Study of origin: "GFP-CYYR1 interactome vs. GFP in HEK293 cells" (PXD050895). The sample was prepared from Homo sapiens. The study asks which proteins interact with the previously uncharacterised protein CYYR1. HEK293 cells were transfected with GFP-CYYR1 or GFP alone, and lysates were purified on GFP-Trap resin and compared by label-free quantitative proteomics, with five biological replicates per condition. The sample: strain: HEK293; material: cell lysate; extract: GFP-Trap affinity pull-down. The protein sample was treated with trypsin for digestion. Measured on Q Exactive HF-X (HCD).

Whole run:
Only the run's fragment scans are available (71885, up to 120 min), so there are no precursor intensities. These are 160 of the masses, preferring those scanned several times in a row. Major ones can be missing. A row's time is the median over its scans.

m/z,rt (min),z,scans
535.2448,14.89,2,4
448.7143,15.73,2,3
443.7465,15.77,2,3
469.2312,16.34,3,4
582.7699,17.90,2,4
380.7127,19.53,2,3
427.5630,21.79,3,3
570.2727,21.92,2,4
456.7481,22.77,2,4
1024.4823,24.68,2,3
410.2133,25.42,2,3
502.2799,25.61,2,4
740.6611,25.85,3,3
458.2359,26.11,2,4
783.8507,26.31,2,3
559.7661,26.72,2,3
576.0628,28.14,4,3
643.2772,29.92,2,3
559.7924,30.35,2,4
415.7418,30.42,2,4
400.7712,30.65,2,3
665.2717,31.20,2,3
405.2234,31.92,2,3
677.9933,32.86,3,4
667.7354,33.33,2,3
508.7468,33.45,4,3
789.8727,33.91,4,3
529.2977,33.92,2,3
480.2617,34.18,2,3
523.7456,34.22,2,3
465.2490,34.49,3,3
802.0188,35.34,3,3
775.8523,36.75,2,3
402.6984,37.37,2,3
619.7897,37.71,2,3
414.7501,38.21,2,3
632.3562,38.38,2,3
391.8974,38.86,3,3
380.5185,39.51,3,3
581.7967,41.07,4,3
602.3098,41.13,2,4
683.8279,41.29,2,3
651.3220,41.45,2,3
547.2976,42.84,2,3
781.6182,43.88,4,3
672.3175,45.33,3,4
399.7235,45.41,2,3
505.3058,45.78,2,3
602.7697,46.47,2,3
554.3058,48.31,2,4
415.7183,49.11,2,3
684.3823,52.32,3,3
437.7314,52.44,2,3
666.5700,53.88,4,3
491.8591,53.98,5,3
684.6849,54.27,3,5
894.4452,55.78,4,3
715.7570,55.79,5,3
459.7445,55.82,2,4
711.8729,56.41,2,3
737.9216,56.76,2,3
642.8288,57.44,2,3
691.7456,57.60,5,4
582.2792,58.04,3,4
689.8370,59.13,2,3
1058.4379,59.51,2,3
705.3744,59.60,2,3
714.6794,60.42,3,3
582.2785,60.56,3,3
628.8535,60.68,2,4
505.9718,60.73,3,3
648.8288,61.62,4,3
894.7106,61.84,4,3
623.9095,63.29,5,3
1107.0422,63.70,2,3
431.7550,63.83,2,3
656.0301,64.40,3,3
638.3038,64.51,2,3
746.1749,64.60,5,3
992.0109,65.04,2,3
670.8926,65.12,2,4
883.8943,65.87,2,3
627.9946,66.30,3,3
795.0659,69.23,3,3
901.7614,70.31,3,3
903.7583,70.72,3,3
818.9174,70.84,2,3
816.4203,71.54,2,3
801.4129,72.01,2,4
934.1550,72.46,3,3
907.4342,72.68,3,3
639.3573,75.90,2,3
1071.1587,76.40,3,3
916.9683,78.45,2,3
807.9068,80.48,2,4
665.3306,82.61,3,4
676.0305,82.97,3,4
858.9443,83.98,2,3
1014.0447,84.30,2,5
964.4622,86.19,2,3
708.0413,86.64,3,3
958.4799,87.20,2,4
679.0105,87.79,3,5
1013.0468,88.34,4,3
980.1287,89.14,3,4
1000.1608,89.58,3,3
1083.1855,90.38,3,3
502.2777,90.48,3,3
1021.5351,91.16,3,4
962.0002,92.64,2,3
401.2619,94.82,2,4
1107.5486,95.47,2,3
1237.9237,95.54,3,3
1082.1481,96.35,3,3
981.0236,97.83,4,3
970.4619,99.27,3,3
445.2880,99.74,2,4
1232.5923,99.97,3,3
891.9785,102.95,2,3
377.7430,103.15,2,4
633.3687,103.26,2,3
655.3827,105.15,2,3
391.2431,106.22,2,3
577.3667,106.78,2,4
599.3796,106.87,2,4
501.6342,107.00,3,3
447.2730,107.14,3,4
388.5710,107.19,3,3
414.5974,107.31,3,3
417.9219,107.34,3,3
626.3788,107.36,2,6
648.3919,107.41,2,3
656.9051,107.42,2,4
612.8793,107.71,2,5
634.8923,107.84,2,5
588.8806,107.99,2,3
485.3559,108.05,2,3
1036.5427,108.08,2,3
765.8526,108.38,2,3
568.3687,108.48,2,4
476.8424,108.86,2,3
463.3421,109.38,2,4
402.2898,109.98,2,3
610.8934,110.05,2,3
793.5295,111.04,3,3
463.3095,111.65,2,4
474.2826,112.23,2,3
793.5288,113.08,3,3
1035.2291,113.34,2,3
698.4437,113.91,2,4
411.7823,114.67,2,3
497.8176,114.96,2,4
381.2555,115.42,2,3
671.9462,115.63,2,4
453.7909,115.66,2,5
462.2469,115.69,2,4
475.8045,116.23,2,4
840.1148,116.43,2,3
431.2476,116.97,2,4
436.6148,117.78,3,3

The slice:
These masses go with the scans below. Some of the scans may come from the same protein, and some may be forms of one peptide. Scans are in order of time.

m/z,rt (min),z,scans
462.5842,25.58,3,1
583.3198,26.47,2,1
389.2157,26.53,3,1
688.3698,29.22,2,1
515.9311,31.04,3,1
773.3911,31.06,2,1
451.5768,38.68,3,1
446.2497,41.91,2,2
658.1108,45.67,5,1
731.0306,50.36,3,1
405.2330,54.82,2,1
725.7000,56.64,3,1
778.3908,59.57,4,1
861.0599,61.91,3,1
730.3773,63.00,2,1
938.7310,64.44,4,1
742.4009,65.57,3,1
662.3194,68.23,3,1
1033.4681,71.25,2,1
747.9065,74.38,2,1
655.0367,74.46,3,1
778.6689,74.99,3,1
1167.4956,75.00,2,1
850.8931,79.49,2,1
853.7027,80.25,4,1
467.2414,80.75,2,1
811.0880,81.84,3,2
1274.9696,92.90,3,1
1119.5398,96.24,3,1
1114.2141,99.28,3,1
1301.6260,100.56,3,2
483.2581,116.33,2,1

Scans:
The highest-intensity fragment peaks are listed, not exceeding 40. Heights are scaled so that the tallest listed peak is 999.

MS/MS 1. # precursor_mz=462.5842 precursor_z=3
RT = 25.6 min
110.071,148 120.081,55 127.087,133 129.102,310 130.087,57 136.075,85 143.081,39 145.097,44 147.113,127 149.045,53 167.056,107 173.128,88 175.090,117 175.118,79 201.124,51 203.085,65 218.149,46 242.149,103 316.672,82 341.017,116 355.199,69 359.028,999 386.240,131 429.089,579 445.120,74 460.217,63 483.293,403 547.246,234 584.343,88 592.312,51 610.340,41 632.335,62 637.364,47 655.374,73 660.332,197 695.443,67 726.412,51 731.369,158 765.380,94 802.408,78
Top candidate: SRTDSLAATPPAAK
ID confidence: 0.99
Source protein: Insulin receptor substrate 2 (IRS2, Q9Y4H2)
Ion assignments:
y1 147.11
y2 218.15
y3(2+) 145.10
y4 386.24
y5 483.29
y5(2+) 242.15
y6 584.34
y7 655.37
y8 726.41
b4 460.22
b5 547.25
b6 660.33
b7 731.37
b8 802.41
y1-H2O 129.10
y1-NH3 130.09
y2-NH3 201.12
y7-H2O 637.36
y8-NH3(2+) 355.20
a6 632.34

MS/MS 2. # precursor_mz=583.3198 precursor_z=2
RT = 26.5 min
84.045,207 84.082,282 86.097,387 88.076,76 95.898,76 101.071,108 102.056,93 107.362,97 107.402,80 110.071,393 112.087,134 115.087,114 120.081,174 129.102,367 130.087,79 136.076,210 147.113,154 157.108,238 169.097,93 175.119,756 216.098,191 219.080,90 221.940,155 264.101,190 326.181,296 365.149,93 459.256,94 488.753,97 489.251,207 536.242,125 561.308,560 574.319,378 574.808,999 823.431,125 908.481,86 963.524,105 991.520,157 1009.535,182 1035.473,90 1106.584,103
Top candidate: RTYSLTTPAR
ID confidence: 0.90
Source protein: Insulin receptor substrate 2 (IRS2, Q9Y4H2)
Ion assignments:
y1 175.12
y8 908.48
y9 1009.54
b7 823.43
b9 991.52
y1-H2O 157.11
y3-NH3 326.18
a9 963.52
precursor-H2O(2+) 574.32
precursor-NH3(2+) 574.81
int PA 169.10
L/I immonium 86.10
R-NH3 immonium 112.09
Y immonium 136.08

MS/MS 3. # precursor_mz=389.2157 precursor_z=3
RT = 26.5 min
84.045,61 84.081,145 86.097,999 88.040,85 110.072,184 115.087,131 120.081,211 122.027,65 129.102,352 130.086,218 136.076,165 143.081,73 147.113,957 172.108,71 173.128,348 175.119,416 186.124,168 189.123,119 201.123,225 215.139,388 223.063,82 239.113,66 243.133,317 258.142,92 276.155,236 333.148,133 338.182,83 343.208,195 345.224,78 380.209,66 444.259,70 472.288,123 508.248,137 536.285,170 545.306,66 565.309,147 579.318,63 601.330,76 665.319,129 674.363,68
Top candidate: RTYSLTTPAR
ID confidence: 0.98
Source protein: Insulin receptor substrate 2 (IRS2, Q9Y4H2)
Ion assignments:
y1 175.12
y3 343.21
y3(2+) 172.11
y4 444.26
y5 545.31
b4 508.25
L/I immonium 86.10
Y immonium 136.08

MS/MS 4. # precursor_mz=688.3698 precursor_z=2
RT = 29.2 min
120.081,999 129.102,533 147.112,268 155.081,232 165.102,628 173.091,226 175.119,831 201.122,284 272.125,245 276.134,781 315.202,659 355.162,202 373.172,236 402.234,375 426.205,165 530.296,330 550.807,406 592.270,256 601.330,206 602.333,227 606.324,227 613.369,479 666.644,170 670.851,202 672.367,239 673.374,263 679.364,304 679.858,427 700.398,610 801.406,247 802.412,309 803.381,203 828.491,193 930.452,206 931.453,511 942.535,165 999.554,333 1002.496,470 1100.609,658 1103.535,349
Top candidate: FQTGNKSPEVLR
ID confidence: 0.99
Source protein: Chloride channel CLIC-like protein 1 (CLCC1, Q96S66)
Ion assignments:
y1 175.12
y5 613.37
y6 700.40
y7 828.49
y8 942.54
y9 999.55
y10 1100.61
y10(2+) 550.81
b2 276.13
y11-NH3(2+) 606.32
precursor-H2O(2+) 679.36
precursor-NH3(2+) 679.86
F immonium 120.08

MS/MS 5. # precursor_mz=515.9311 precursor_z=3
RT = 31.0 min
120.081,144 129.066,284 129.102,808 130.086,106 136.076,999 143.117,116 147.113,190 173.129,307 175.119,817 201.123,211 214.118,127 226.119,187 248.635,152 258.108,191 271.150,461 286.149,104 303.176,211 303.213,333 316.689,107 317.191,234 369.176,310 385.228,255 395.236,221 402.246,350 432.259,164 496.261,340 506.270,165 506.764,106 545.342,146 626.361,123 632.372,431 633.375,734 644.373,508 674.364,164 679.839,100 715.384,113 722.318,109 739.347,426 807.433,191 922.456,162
Top candidate: RNPQQDYELVQR
ID confidence: 0.99
Source protein: Mitogen-activated protein kinase kinase kinase kinase 5 (MAP4K5, Q9Y4K4)
Ion assignments:
y1 175.12
y2 303.18
y3 402.25
y5 644.37
y6 807.43
y7 922.46
b2 271.15
b4 496.26
b4(2+) 248.64
b6 739.35
y2-NH3 286.15
y5-H2O 626.36
b6-NH3 722.32
int PQ 226.12
Y immonium 136.08

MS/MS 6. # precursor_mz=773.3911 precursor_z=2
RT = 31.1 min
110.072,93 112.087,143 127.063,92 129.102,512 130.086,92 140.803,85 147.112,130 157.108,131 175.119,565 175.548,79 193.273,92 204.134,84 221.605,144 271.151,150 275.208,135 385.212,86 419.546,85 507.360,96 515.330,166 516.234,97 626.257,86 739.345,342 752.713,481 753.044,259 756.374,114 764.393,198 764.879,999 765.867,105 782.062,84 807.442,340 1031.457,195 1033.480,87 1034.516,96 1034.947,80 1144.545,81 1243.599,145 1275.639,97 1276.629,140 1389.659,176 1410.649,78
Same neutral mass as scan 5, in a different charge state and at about the same time. Recurring here: scan 5's b2, b6, y1 and y6.
Top candidate: RNPQQDYELVQR
ID confidence: 0.99
Source protein: Mitogen-activated protein kinase kinase kinase kinase 5 (MAP4K5, Q9Y4K4)
Ion assignments:
y1 175.12
y4 515.33
y6 807.44
y10 1275.64
y11 1389.66
b2 271.15
b6 739.35
b8 1031.46
b8(2+) 516.23
b9 1144.55
b10 1243.60
y1-H2O 157.11
y3-NH3 385.21
y8-NH3 1033.48
precursor-H2O(2+) 764.39
precursor-NH3(2+) 764.88
R-NH3 immonium 112.09

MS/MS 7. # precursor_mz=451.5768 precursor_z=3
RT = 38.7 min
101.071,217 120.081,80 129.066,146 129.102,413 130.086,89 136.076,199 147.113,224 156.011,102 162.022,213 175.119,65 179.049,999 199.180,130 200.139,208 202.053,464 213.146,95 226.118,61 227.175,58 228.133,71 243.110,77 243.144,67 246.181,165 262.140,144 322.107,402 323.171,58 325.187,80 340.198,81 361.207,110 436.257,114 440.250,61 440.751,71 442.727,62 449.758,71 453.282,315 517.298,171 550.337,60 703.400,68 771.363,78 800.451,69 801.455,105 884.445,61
Top candidate: GANILLTDHGDVK
ID confidence: 0.99
Source protein: Mitogen-activated protein kinase kinase kinase kinase 5 (MAP4K5, Q9Y4K4)
Ion assignments:
y1 147.11
y2 246.18
y3 361.21
y7 771.36
y8 884.45
y8(2+) 442.73
b2 129.07
b3 243.11
y1-H2O 129.10
y1-NH3 130.09
a2 101.07

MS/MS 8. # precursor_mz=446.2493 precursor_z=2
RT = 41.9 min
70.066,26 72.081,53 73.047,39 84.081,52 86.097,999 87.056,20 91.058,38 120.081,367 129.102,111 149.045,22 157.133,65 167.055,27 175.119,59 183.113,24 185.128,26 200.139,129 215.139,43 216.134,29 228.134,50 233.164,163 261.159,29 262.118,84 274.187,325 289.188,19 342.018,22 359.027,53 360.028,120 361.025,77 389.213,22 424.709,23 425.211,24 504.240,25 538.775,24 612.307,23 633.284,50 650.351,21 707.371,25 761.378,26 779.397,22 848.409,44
Top candidate: LADFGVAAK
ID confidence: 0.90
Source protein: Mitogen-activated protein kinase kinase kinase kinase 5 (MAP4K5, Q9Y4K4)
Ion assignments:
y3 289.19
y7 707.37
b2 185.13
b5 504.24
y1-H2O 129.10
y2-H2O 200.14
y8-NH3 761.38
a2 157.13
int GVA 228.13
V immonium 72.08
K-NH3 immonium 84.08
L/I immonium 86.10
F immonium 120.08

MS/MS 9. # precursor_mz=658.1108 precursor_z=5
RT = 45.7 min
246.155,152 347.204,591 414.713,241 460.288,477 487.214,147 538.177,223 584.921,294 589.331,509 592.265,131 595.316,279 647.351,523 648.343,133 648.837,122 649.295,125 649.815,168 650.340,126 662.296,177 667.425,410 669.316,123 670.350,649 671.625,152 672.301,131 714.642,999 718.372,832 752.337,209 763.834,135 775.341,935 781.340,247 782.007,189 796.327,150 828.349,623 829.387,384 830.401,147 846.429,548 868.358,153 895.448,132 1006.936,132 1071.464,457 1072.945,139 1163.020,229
Top candidate: SFDHSGKDTEREHEPPYEISVQEEITAR
ID confidence: 0.90
Source protein: 4'-phosphopantetheine phosphatase (PANK4, Q9NVE7)
Ion assignments:
y2 246.16
y3 347.20
y4 460.29
y5 589.33
y6 718.37
y7 846.43
b13(2+) 763.83
b14(2+) 828.35
b15(3+) 584.92
b17(2+) 1006.94
b17(3+) 671.63
b18(2+) 1071.46
b18(3+) 714.64
b19(3+) 752.34
b20(3+) 781.34
y7-H2O(2+) 414.71
b15-NH3(2+) 868.36
b20-NH3(2+) 1163.02

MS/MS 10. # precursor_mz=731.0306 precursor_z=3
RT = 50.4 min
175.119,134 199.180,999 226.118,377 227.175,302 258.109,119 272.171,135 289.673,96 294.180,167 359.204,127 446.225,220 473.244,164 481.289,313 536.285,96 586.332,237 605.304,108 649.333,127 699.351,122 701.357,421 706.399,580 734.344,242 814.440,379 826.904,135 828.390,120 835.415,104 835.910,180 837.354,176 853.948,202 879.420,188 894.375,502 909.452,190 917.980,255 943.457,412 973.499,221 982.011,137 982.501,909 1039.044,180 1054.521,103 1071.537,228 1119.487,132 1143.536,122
Top candidate: QRPVPQPSSASLDEYTLM[Oxidation]R
ID confidence: 0.90
Source protein: Insulin receptor substrate 2 (IRS2, Q9Y4H2)
Ion assignments:
y1 175.12
y4 536.29
y5 699.35
y6 828.39
y9 1143.54
b4 481.29
b5(2+) 289.67
b6 706.40
y7-CH4SO 879.42
y13-H2O(2+) 734.34
Further peaks fit a co-eluting peptide: YRDVAECGPQQELDLNSPR, 3+, precursor 730.68. Ions: y2 272.17, y3 359.20, y4 473.24, y5 586.33, b5 605.30, y6 701.36, y7 814.44, b7 837.35, b8 894.38, y9 1071.54, b10 1119.49

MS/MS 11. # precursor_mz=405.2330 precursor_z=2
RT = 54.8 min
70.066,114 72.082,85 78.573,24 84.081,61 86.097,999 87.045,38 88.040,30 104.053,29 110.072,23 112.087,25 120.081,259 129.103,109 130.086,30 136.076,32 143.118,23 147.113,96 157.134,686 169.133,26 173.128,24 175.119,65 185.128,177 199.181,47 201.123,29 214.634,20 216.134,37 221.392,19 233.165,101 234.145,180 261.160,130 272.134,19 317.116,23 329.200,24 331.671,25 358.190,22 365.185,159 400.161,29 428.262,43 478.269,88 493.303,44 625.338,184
Top candidate: ALFLMSK
ID confidence: 0.99
Source protein: Mitogen-activated protein kinase kinase kinase kinase 5 (MAP4K5, Q9Y4K4)
Ion assignments:
y1 147.11
y2 234.15
y3 365.19
y4 478.27
y5 625.34
b2 185.13
y1-H2O 129.10
y1-NH3 130.09
y2-H2O 216.13
a2 157.13
int LF-CO 233.17
int LF 261.16
K-NH3 immonium 84.08
L/I immonium 86.10
M immonium 104.05
F immonium 120.08

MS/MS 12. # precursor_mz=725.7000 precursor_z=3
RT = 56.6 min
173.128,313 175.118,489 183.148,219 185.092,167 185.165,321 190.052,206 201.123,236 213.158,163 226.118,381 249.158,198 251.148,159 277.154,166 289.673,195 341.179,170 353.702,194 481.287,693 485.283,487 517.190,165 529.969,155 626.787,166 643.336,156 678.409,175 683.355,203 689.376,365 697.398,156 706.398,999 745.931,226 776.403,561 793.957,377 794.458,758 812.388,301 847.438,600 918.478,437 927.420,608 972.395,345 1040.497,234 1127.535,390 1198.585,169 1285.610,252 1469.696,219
Relative to scan 10, this peptide measures about 15.99 Da lighter. Shared peaks include scan 10's b4, b5(2+), b6 and y1. Moved by the same mass: that scan's y5 to 683.36, y6 to 812.39, y9 to 1127.54.
Top candidate: QRPVPQPSSASLDEYTLMR
ID confidence: 0.99
Source protein: Insulin receptor substrate 2 (IRS2, Q9Y4H2)
Ion assignments:
y1 175.12
y5 683.36
y6 812.39
y7 927.42
y8 1040.50
y9 1127.54
y10 1198.59
y11 1285.61
y13 1469.70
b4 481.29
b5(2+) 289.67
b6 706.40
b6(2+) 353.70
b6-NH3 689.38
int SL-CO 173.13
int PS 185.09
int SL 201.12
int PQ 226.12

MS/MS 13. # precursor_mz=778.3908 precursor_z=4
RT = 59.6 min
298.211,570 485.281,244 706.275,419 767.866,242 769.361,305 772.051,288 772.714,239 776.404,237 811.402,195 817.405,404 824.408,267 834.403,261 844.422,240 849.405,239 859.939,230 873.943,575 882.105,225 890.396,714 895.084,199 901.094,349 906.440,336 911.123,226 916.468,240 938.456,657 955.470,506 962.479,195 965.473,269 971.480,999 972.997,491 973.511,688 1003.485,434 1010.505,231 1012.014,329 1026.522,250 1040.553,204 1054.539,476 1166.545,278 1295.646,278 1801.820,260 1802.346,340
Top candidate: VVVLESRPTENPTAHSNLYILAGHENSY
ID confidence: 0.90
Source protein: Mitogen-activated protein kinase kinase kinase kinase 5 (MAP4K5, Q9Y4K4)
Ion assignments:
y6 706.28
y8 890.40
y9 1003.49
y10 1166.55
y25(3+) 938.46
y26(3+) 971.48
b3 298.21
b17(2+) 916.47
b18(2+) 973.00
b19(2+) 1054.54

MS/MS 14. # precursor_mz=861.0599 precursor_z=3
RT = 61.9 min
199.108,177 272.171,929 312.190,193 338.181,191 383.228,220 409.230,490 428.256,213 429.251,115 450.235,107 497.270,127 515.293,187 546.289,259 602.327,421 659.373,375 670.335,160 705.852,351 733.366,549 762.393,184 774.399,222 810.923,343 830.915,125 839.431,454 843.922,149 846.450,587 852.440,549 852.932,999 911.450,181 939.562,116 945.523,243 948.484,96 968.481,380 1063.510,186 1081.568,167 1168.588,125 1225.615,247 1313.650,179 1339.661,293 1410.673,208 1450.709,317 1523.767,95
Top candidate: SYKAPYTCGGDSDQYVLMSSPVGR
ID confidence: 0.90
Source protein: Insulin receptor substrate 2 (IRS2, Q9Y4H2)
Ion assignments:
y4 428.26
y5 515.29
y6 602.33
y7 733.37
y8 846.45
y9 945.52
b4 450.24
y10-NH3(2+) 546.29

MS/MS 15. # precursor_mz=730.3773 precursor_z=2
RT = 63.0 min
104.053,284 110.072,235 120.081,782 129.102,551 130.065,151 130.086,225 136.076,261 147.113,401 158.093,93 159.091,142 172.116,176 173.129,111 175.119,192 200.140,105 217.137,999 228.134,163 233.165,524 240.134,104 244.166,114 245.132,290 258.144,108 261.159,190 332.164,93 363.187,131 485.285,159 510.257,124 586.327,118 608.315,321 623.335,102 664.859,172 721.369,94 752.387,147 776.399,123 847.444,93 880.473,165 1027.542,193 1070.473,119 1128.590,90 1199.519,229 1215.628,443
Top candidate: MLSTFKELFSEK
ID confidence: 0.99
Source protein: Gem-associated protein 5 (GEMIN5, Q8TEQ6)
Ion assignments:
y1 147.11
y3 363.19
y4 510.26
y5 623.34
y6 752.39
y7 880.47
y8 1027.54
y9 1128.59
y10 1215.63
y10(2+) 608.32
y11(2+) 664.86
b2 245.13
b3 332.16
y1-H2O 129.10
y1-NH3 130.09
y2-H2O 258.14
a2 217.14
precursor-H2O(2+) 721.37
int LF-CO 233.17
int LF 261.16
M immonium 104.05
F immonium 120.08

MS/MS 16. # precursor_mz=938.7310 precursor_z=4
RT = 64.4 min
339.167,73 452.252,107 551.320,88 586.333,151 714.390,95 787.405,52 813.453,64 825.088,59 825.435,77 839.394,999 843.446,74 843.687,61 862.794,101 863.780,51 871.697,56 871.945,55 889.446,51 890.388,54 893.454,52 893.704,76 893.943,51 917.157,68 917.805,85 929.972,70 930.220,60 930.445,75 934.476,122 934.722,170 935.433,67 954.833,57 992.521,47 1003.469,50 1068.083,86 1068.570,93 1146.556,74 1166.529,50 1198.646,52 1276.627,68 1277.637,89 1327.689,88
Compared with scan 13, the neutral mass is about 641.36 Da heavier. The peaks in common include scan 13's y8, y9 and y10.
Top candidate: LLGSDRVVVLESRPTENPTAHSNLYILAGHENSY
ID confidence: 0.60
Source protein: Mitogen-activated protein kinase kinase kinase kinase 5 (MAP4K5, Q9Y4K4), if the peptide is right
Ion assignments:
y8 890.39
y9 1003.47
y10 1166.53
b20(2+) 1068.08
b23(3+) 825.09
b24(3+) 862.79
b25(3+) 917.16
b26(3+) 954.83
b27(3+) 992.52
y17-NH3(2+) 935.43
precursor-NH3(4+) 934.48
precursor-NH3(4+) M+1 934.72

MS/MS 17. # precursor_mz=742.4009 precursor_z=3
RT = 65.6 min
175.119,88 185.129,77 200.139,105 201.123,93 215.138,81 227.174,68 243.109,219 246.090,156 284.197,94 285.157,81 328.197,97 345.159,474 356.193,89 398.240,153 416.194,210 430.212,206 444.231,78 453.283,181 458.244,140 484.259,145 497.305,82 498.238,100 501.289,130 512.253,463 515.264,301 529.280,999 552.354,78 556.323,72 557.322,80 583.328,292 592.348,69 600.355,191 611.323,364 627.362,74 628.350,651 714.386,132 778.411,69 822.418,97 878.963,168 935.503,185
Top candidate: GANILLTDHGDVKLADFGVAAK
ID confidence: 0.90
Source protein: Mitogen-activated protein kinase kinase kinase kinase 5 (MAP4K5, Q9Y4K4)
Ion assignments:
y6 592.35
y8 778.41
y14(2+) 714.39
y16(2+) 822.42
y17(2+) 878.96
b3 243.11
b4 356.19
b9 935.50
y2-H2O 200.14
y2-NH3 201.12
y10-H2O(2+) 501.29
a4 328.20

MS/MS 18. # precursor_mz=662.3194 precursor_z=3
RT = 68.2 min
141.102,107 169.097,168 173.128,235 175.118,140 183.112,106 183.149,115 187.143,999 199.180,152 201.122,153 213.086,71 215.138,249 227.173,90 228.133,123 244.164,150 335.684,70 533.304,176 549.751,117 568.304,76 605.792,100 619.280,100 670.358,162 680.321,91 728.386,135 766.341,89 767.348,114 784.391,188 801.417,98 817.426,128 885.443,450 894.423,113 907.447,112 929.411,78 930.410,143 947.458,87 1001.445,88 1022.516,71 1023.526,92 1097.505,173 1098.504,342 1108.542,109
Top candidate: QRSPLSDYMNLDFSSPK
ID confidence: 0.90
Source protein: Insulin receptor substrate 2 (IRS2, Q9Y4H2)
Ion assignments:
y2 244.16
y6 680.32
y8 907.45
b7 784.39
b8 947.46

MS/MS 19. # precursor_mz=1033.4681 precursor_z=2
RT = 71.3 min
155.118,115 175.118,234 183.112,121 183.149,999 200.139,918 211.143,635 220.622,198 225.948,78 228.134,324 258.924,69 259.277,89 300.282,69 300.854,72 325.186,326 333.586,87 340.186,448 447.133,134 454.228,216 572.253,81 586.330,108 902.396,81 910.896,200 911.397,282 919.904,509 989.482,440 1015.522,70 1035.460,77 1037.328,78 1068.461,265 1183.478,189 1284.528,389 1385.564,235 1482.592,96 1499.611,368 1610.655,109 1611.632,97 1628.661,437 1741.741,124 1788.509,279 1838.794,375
Top candidate: NLPIENTTDCLST[Dehydrated]M[Oxidation]ASVCR
ID confidence: 0.35
Not ruled out: NLPIENTTDCLSTM[Oxidation]AS[Dehydrated]VCR (0.25); NLPIENTTDCLS[Dehydrated]TM[Oxidation]ASVCR (0.25)
The peaks do not settle the modification site.
Source protein: CYFIP-related Rac1 interactor B (CYRIB, Q9NUQ9)
Ion assignments for the first candidate:
y1 175.12
y10 1068.46
y11 1183.48
y12 1284.53
y13 1385.56
y14 1499.61
y15 1628.66
y16 1741.74
y17 1838.79
y17(2+) 919.90
b2 228.13
b3 325.19
y14-NH3 1482.59
y15-H2O 1610.66
y15-NH3 1611.63
y17-H2O(2+) 910.90
y17-NH3(2+) 911.40
a2 200.14
int LP-CO 183.15
int LP 211.14
int PIE 340.19
int PIEN 454.23

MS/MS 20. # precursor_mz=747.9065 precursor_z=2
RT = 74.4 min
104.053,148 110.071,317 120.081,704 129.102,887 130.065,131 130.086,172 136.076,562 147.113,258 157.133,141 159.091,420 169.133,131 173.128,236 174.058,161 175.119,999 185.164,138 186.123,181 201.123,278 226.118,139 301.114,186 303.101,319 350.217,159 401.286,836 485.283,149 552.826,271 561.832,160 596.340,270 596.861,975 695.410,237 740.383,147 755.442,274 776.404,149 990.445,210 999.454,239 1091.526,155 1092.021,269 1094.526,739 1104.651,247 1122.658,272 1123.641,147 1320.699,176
Top candidate: [Acetyl]-MEAPLRPAADILR
ID confidence: 0.90
Source protein: Mitogen-activated protein kinase kinase kinase kinase 5 (MAP4K5, Q9Y4K4)
Ion assignments:
y1 175.12
y3 401.29
y7 755.44
y11(2+) 596.86
b1 174.06
b2 303.10
b6 740.38
b10 1094.53
b12 1320.70
y10-NH3 1104.65
y10-NH3(2+) 552.83
M immonium 104.05

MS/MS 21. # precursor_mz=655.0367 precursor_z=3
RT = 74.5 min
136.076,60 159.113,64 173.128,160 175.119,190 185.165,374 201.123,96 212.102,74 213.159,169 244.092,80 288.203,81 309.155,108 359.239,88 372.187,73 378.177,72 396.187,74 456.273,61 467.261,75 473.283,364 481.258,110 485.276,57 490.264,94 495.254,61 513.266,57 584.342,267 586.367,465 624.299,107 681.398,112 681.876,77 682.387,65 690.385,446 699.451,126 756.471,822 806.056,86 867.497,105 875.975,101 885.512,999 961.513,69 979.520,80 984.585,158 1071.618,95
Top candidate: VLKDQPPNSVEGLLNALR
ID confidence: 0.99
Source protein: CYFIP-related Rac1 interactor B (CYRIB, Q9NUQ9)
Ion assignments:
y1 175.12
y2 288.20
y3 359.24
y4 473.28
y5 586.37
y6 699.45
y7 756.47
y8 885.51
y9 984.59
y10 1071.62
y13(2+) 690.39
y16(2+) 875.98
b2 213.16
b5 584.34
b6 681.40
b9 979.52
b9(2+) 490.26
y8-H2O 867.50
y13-NH3(2+) 681.88
b9-H2O 961.51
b9-H2O(2+) 481.26
a2 185.17
int PN 212.10
int DQ 244.09
int PPN 309.16
int KDQ 372.19
int PPNS 396.19
int PPNSV 495.25
int PPNSVE 624.30

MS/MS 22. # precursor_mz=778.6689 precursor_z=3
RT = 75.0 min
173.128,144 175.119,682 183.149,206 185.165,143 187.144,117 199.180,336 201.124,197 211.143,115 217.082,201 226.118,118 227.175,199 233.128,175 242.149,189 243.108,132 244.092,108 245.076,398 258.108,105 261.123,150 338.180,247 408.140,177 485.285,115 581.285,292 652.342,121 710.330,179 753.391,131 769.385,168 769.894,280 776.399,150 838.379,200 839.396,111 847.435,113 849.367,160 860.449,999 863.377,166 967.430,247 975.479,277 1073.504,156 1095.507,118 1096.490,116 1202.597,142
Top candidate: DEYFAVAAENEQEQEGWYR
ID confidence: 0.99
Source protein: Insulin receptor substrate 2 (IRS2, Q9Y4H2)
Ion assignments:
y1 175.12
y2 338.18
y4 581.29
y5 710.33
y6 838.38
y7 967.43
y8 1095.51
b2 245.08
b3 408.14
b8-H2O 849.37
a2 217.08
int AVA 242.15

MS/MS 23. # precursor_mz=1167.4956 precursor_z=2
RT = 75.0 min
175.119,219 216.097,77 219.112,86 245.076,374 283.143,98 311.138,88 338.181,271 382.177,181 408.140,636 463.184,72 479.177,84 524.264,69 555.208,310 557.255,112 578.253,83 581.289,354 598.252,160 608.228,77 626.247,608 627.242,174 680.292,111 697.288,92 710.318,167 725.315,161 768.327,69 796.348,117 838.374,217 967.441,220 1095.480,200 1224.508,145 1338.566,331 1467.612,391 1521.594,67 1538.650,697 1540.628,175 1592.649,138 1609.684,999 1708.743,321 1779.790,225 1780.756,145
Same neutral mass as scan 22, in a different charge state and at about the same time. Recurring here: that scan's b2, b3, y1, y2, y4, y5, y6 and y7.
Top candidate: DEYFAVAAENEQEQEGWYR
ID confidence: 0.99
Source protein: Insulin receptor substrate 2 (IRS2, Q9Y4H2)
Ion assignments:
y1 175.12
y2 338.18
y3 524.26
y4 581.29
y5 710.32
y6 838.37
y7 967.44
y8 1095.48
y9 1224.51
y10 1338.57
y11 1467.61
y12 1538.65
y13 1609.68
y14 1708.74
y15 1779.79
b2 245.08
b3 408.14
b4 555.21
b5 626.25
b6 725.32
b7 796.35
y12-NH3 1521.59
y13-NH3 1592.65
b5-H2O 608.23
a5 598.25
int FA 219.11
int YF-CO 283.14
int YF 311.14
int YFA 382.18

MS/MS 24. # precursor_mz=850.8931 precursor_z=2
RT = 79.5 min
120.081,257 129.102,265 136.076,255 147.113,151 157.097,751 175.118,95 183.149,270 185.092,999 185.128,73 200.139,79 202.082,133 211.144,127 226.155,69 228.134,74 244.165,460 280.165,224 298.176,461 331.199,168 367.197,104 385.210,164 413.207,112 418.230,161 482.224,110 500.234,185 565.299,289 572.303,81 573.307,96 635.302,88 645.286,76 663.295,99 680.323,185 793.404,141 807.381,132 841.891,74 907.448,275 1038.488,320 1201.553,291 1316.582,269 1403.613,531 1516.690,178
Relative to scan 18, the neutral mass is about 284.16 Da lighter. Shared peaks include scan 18's y2, y6 and y8. Moved by the same mass: scan 18's b7 to 500.23 (b5 here), b8 to 663.30 (b6 here).
Top candidate: SPLSDYMNLDFSSPK
ID confidence: 0.99
Source protein: Insulin receptor substrate 2 (IRS2, Q9Y4H2)
Ion assignments:
y1 147.11
y2 244.17
y3 331.20
y4 418.23
y5 565.30
y6 680.32
y7 793.40
y8 907.45
y9 1038.49
y10 1201.55
y11 1316.58
y12 1403.61
y13 1516.69
y14(2+) 807.38
b2 185.09
b3 298.18
b4 385.21
b5 500.23
b6 663.30
y1-H2O 129.10
y2-H2O 226.16
b3-H2O 280.17
b4-H2O 367.20
b5-H2O 482.22
b6-H2O 645.29
a2 157.10
a6 635.30
precursor-H2O(2+) 841.89
int PL-CO 183.15
int NL-CO 200.14
int PL 211.14
int NL 228.13
F immonium 120.08
Y immonium 136.08

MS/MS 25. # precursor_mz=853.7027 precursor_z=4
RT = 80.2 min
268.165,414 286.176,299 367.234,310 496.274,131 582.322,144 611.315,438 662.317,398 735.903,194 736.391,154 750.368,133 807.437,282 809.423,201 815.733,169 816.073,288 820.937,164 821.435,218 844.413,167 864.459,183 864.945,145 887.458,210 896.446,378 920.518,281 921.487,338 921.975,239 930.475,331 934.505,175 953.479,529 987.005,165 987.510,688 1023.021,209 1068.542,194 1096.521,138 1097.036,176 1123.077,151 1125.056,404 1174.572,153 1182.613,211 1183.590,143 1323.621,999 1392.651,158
Top candidate: LRPEDPVLKDLYLSWGTVLERDGHYAVAAK
ID confidence: 0.90
Source protein: Gem-associated protein 5 (GEMIN5, Q8TEQ6)
Ion assignments:
y17(2+) 930.48
y18(2+) 987.01
y19(2+) 1068.54
y21(2+) 1182.61
y25(3+) 934.51
b5 611.32
b7 807.44
b8 920.52
b10(2+) 582.32
y17-NH3(2+) 921.98

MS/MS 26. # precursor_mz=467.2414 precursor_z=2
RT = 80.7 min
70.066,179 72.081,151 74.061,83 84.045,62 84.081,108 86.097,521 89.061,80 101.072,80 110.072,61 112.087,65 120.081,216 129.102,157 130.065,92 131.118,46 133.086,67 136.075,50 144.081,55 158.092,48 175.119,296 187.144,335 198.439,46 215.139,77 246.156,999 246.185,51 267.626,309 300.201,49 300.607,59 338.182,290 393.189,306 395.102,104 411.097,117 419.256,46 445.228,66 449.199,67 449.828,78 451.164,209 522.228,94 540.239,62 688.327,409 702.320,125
Top candidate: no reliable match

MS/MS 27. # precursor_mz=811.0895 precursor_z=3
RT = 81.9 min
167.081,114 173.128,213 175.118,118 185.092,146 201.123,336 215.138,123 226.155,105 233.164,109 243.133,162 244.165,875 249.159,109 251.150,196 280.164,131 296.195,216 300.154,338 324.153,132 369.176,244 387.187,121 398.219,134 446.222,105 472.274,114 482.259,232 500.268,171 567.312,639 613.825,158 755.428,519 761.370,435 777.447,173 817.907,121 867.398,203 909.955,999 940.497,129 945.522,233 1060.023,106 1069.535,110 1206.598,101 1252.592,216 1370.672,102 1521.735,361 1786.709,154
Top candidate: LSLEGLPSLPSMHEYPLPPEPK
ID confidence: 0.99
Source protein: Insulin receptor substrate 2 (IRS2, Q9Y4H2)
Ion assignments:
y2 244.17
y5 567.31
y7 777.45
y8 940.50
y9 1069.54
y10 1206.60
y13 1521.74
y13(2+) 761.37
y14(2+) 817.91
y16(2+) 909.96
b2 201.12
b5 500.27
y2-H2O 226.16
b3-H2O 296.20
b5-H2O 482.26
a2 173.13
a5 472.27
int PS-H2O 167.08
int PS 185.09
int LE-CO 215.14
int LE 243.13
int LEG 300.15
int PPE 324.15
int SLEG 387.19

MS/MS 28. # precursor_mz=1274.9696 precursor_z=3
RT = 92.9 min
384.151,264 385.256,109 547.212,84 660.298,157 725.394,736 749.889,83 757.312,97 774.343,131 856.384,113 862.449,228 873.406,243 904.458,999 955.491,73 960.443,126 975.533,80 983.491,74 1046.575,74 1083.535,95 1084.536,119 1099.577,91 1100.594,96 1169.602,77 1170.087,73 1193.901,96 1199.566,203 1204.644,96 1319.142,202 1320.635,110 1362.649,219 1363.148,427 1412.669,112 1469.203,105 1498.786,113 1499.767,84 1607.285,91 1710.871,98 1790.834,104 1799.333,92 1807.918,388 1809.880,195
Top candidate: LLPNGDYLNVSPSDAVTTGTPPDFFSAALHPGGEPLR
ID confidence: 0.90
Source protein: Insulin receptor substrate 2 (IRS2, Q9Y4H2)
Ion assignments:
y3 385.26
y7 725.39
y8 862.45
y9 975.53
y10 1046.58
y12 1204.64
y14 1498.79
y14(2+) 749.89
y16 1710.87
y17 1807.92
y17(2+) 904.46
y19(2+) 983.49
y21(2+) 1084.54
y23(2+) 1169.60
y26(2+) 1319.14
y27(2+) 1362.65
y29(2+) 1469.20
y31(2+) 1607.29
b10 1099.58
y11-NH3 1100.59
int PNGD 384.15
int PNGDY 547.21
int PNGDYL 660.30
y27(2+) M+1 1363.15

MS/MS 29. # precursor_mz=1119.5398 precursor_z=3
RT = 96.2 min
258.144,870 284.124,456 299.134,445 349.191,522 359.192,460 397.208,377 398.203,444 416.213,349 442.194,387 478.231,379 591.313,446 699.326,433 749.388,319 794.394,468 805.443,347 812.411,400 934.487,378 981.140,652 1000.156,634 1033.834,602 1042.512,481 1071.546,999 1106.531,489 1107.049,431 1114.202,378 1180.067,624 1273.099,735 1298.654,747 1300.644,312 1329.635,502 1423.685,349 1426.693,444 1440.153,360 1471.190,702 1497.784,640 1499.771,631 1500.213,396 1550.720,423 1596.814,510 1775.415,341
Top candidate: SAVTGPGELWM[Oxidation]QADDSVVAQNIHETILEAMK
ID confidence: 0.99
Source protein: Insulin receptor substrate 2 (IRS2, Q9Y4H2)
Ion assignments:
y3 349.19
y4 478.23
y5 591.31
y7 805.44
y8 934.49
y9 1071.55
y11 1298.65
y13 1497.78
y13(2+) 749.39
y14 1596.81
y19(2+) 1042.51
y20(2+) 1106.53
y21(2+) 1180.07
y22(2+) 1273.10
y23(2+) 1329.64
y26(2+) 1471.19
b3 258.14
b4 359.19
b5 416.21
b8 699.33
b9 812.41
b5-H2O 398.20
b9-H2O 794.39
int PGE 284.12
int PGEL 397.21

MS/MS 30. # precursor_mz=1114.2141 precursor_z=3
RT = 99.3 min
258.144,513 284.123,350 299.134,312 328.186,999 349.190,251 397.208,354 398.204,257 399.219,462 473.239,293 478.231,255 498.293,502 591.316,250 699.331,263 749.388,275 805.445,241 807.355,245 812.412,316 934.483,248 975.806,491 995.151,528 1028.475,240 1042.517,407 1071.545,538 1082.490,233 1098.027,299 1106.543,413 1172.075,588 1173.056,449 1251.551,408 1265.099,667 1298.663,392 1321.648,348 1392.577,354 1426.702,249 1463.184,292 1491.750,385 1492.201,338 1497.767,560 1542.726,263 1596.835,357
Against scan 29, the neutral mass is about 15.98 Da lighter. The peaks in common include that scan's y8, y9, y11, y13, y13(2+), y14, y19(2+) and y20(2+). Moved by the same mass, divided by the ion's charge: that scan's y21(2+) to 1172.08, y22(2+) to 1265.10, y23(2+) to 1321.65.
Top candidate: SAVTGPGELWMQADDSVVAQNIHETILEAMK
ID confidence: 0.99
Source protein: Insulin receptor substrate 2 (IRS2, Q9Y4H2)
Ion assignments:
y3 349.19
y4 478.23
y5 591.32
y7 805.45
y8 934.48
y9 1071.55
y11 1298.66
y13 1497.77
y13(2+) 749.39
y14 1596.84
y19(2+) 1042.52
y20(2+) 1106.54
y21(2+) 1172.08
y22(2+) 1265.10
y23(2+) 1321.65
b3 258.14
b8 699.33
b9 812.41
y20-NH3(2+) 1098.03
b5-H2O 398.20
int PGE 284.12
int PGEL 397.21
Further peaks fit a co-eluting peptide: VDIVAINDPFIDLNYM[Oxidation]VYM[Oxidation]FQYDSTHGK, 3+, precursor 1114.19. Ions: b3 328.19, b5 498.29, y7 807.36, y9 1082.49, y11 1392.58

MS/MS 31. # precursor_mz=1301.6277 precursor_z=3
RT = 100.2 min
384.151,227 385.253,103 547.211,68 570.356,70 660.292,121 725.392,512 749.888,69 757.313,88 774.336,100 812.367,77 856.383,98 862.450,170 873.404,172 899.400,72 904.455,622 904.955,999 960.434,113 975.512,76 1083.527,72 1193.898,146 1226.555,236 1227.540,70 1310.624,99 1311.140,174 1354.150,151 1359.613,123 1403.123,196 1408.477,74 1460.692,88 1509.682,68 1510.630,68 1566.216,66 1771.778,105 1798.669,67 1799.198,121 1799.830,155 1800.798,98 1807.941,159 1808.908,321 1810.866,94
Top candidate: LLPNGDYLNVS[Phospho]PSDAVTTGTPPDFFSAALHPGGEPLR
ID confidence: 0.30
Not ruled out: LLPNGDYLNVSPSDAVTTGT[Phospho]PPDFFSAALHPGGEPLR (0.10); LLPNGDYLNVSPS[Phospho]DAVTTGTPPDFFSAALHPGGEPLR (0.05)
The peaks do not settle the modification site.
Source protein: Insulin receptor substrate 2 (IRS2, Q9Y4H2), if the peptide is right
Ion assignments for the first candidate:
y3 385.25
y7 725.39
y8 862.45
y14(2+) 749.89
y17(2+) 904.46
y26-NH3(2+) 1310.62
b35-NH3(2+) 1799.83
int PNGD 384.15
int PNGDY 547.21
int PNGDYL 660.29
y17(2+) M+1 904.96

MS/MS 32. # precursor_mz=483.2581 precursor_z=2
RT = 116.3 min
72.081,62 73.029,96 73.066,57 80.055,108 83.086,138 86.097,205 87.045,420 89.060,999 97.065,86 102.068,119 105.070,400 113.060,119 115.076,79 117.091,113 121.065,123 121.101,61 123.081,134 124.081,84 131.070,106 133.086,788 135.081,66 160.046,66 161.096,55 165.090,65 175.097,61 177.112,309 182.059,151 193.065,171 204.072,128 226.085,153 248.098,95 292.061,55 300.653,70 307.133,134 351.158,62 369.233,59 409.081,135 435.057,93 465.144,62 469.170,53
Top candidate: not identified

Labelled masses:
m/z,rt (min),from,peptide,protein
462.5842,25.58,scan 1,SRTDSLAATPPAAK,IRS2
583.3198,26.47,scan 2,RTYSLTTPAR,IRS2
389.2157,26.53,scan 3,RTYSLTTPAR,IRS2
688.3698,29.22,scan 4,FQTGNKSPEVLR,CLCC1
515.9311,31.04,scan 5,RNPQQDYELVQR,MAP4K5
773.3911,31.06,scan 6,RNPQQDYELVQR,MAP4K5
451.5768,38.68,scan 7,GANILLTDHGDVK,MAP4K5
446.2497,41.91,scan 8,LADFGVAAK,MAP4K5
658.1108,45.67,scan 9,SFDHSGKDTEREHEPPYEISVQEEITAR,PANK4
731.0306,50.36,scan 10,QRPVPQPSSASLDEYTLM[Oxidation]R,IRS2
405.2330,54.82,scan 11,ALFLMSK,MAP4K5
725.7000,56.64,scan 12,QRPVPQPSSASLDEYTLMR,IRS2
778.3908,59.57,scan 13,VVVLESRPTENPTAHSNLYILAGHENSY,MAP4K5
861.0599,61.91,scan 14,SYKAPYTCGGDSDQYVLMSSPVGR,IRS2
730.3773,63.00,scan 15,MLSTFKELFSEK,GEMIN5
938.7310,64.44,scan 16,LLGSDRVVVLESRPTENPTAHSNLYILAGHENSY (uncertain),"MAP4K5, if the peptide is right"
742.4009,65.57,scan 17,GANILLTDHGDVKLADFGVAAK,MAP4K5
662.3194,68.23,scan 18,QRSPLSDYMNLDFSSPK,IRS2
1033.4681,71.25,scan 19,NLPIENTTDCLST[Dehydrated]M[Oxidation]ASVCR (site uncertain),CYRIB
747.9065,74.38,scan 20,[Acetyl]-MEAPLRPAADILR,MAP4K5
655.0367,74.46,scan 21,VLKDQPPNSVEGLLNALR,CYRIB
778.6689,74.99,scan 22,DEYFAVAAENEQEQEGWYR,IRS2
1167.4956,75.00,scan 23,DEYFAVAAENEQEQEGWYR,IRS2
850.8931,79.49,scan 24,SPLSDYMNLDFSSPK,IRS2
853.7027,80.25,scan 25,LRPEDPVLKDLYLSWGTVLERDGHYAVAAK,GEMIN5
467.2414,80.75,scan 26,no label,-
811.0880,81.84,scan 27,LSLEGLPSLPSMHEYPLPPEPK,IRS2
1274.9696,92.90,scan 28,LLPNGDYLNVSPSDAVTTGTPPDFFSAALHPGGEPLR,IRS2
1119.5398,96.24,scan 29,SAVTGPGELWM[Oxidation]QADDSVVAQNIHETILEAMK,IRS2
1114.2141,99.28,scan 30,SAVTGPGELWMQADDSVVAQNIHETILEAMK,IRS2
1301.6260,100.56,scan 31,LLPNGDYLNVS[Phospho]PSDAVTTGTPPDFFSAALHPGGEPLR (only a guess),"IRS2, if the peptide is right"
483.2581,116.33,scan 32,no label,-

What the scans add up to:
- Scans 1, 2, 3, 10, 12, 14, 18, 22, 23, 24, 27, 28, 29 and 30: 10 peptides of Insulin receptor substrate 2 (IRS2, Q9Y4H2). These scans cover residues 119-137, 262-292, 342-355, 574-602, 760-796, 809-832, 893-914 and 971-987 of its 1338 residues. Scan 31 may belong here too.
- Scans 5, 6, 7, 8, 11, 13, 17 and 20: 7 peptides of Mitogen-activated protein kinase kinase kinase kinase 5 (MAP4K5, Q9Y4K4). These scans cover residues 1-25, 143-164, 226-232 and 819-846 of its 846 residues. Scan 16 may belong here too.
- Scans 15 and 25: 2 peptides of Gem-associated protein 5 (GEMIN5, Q8TEQ6). These scans cover residues 1015-1044 and 1352-1363 of its 1508 residues.
- Scans 19 and 21: 2 peptides of CYFIP-related Rac1 interactor B (CYRIB, Q9NUQ9). These scans cover residues 214-232 and 287-304 of its 324 residues.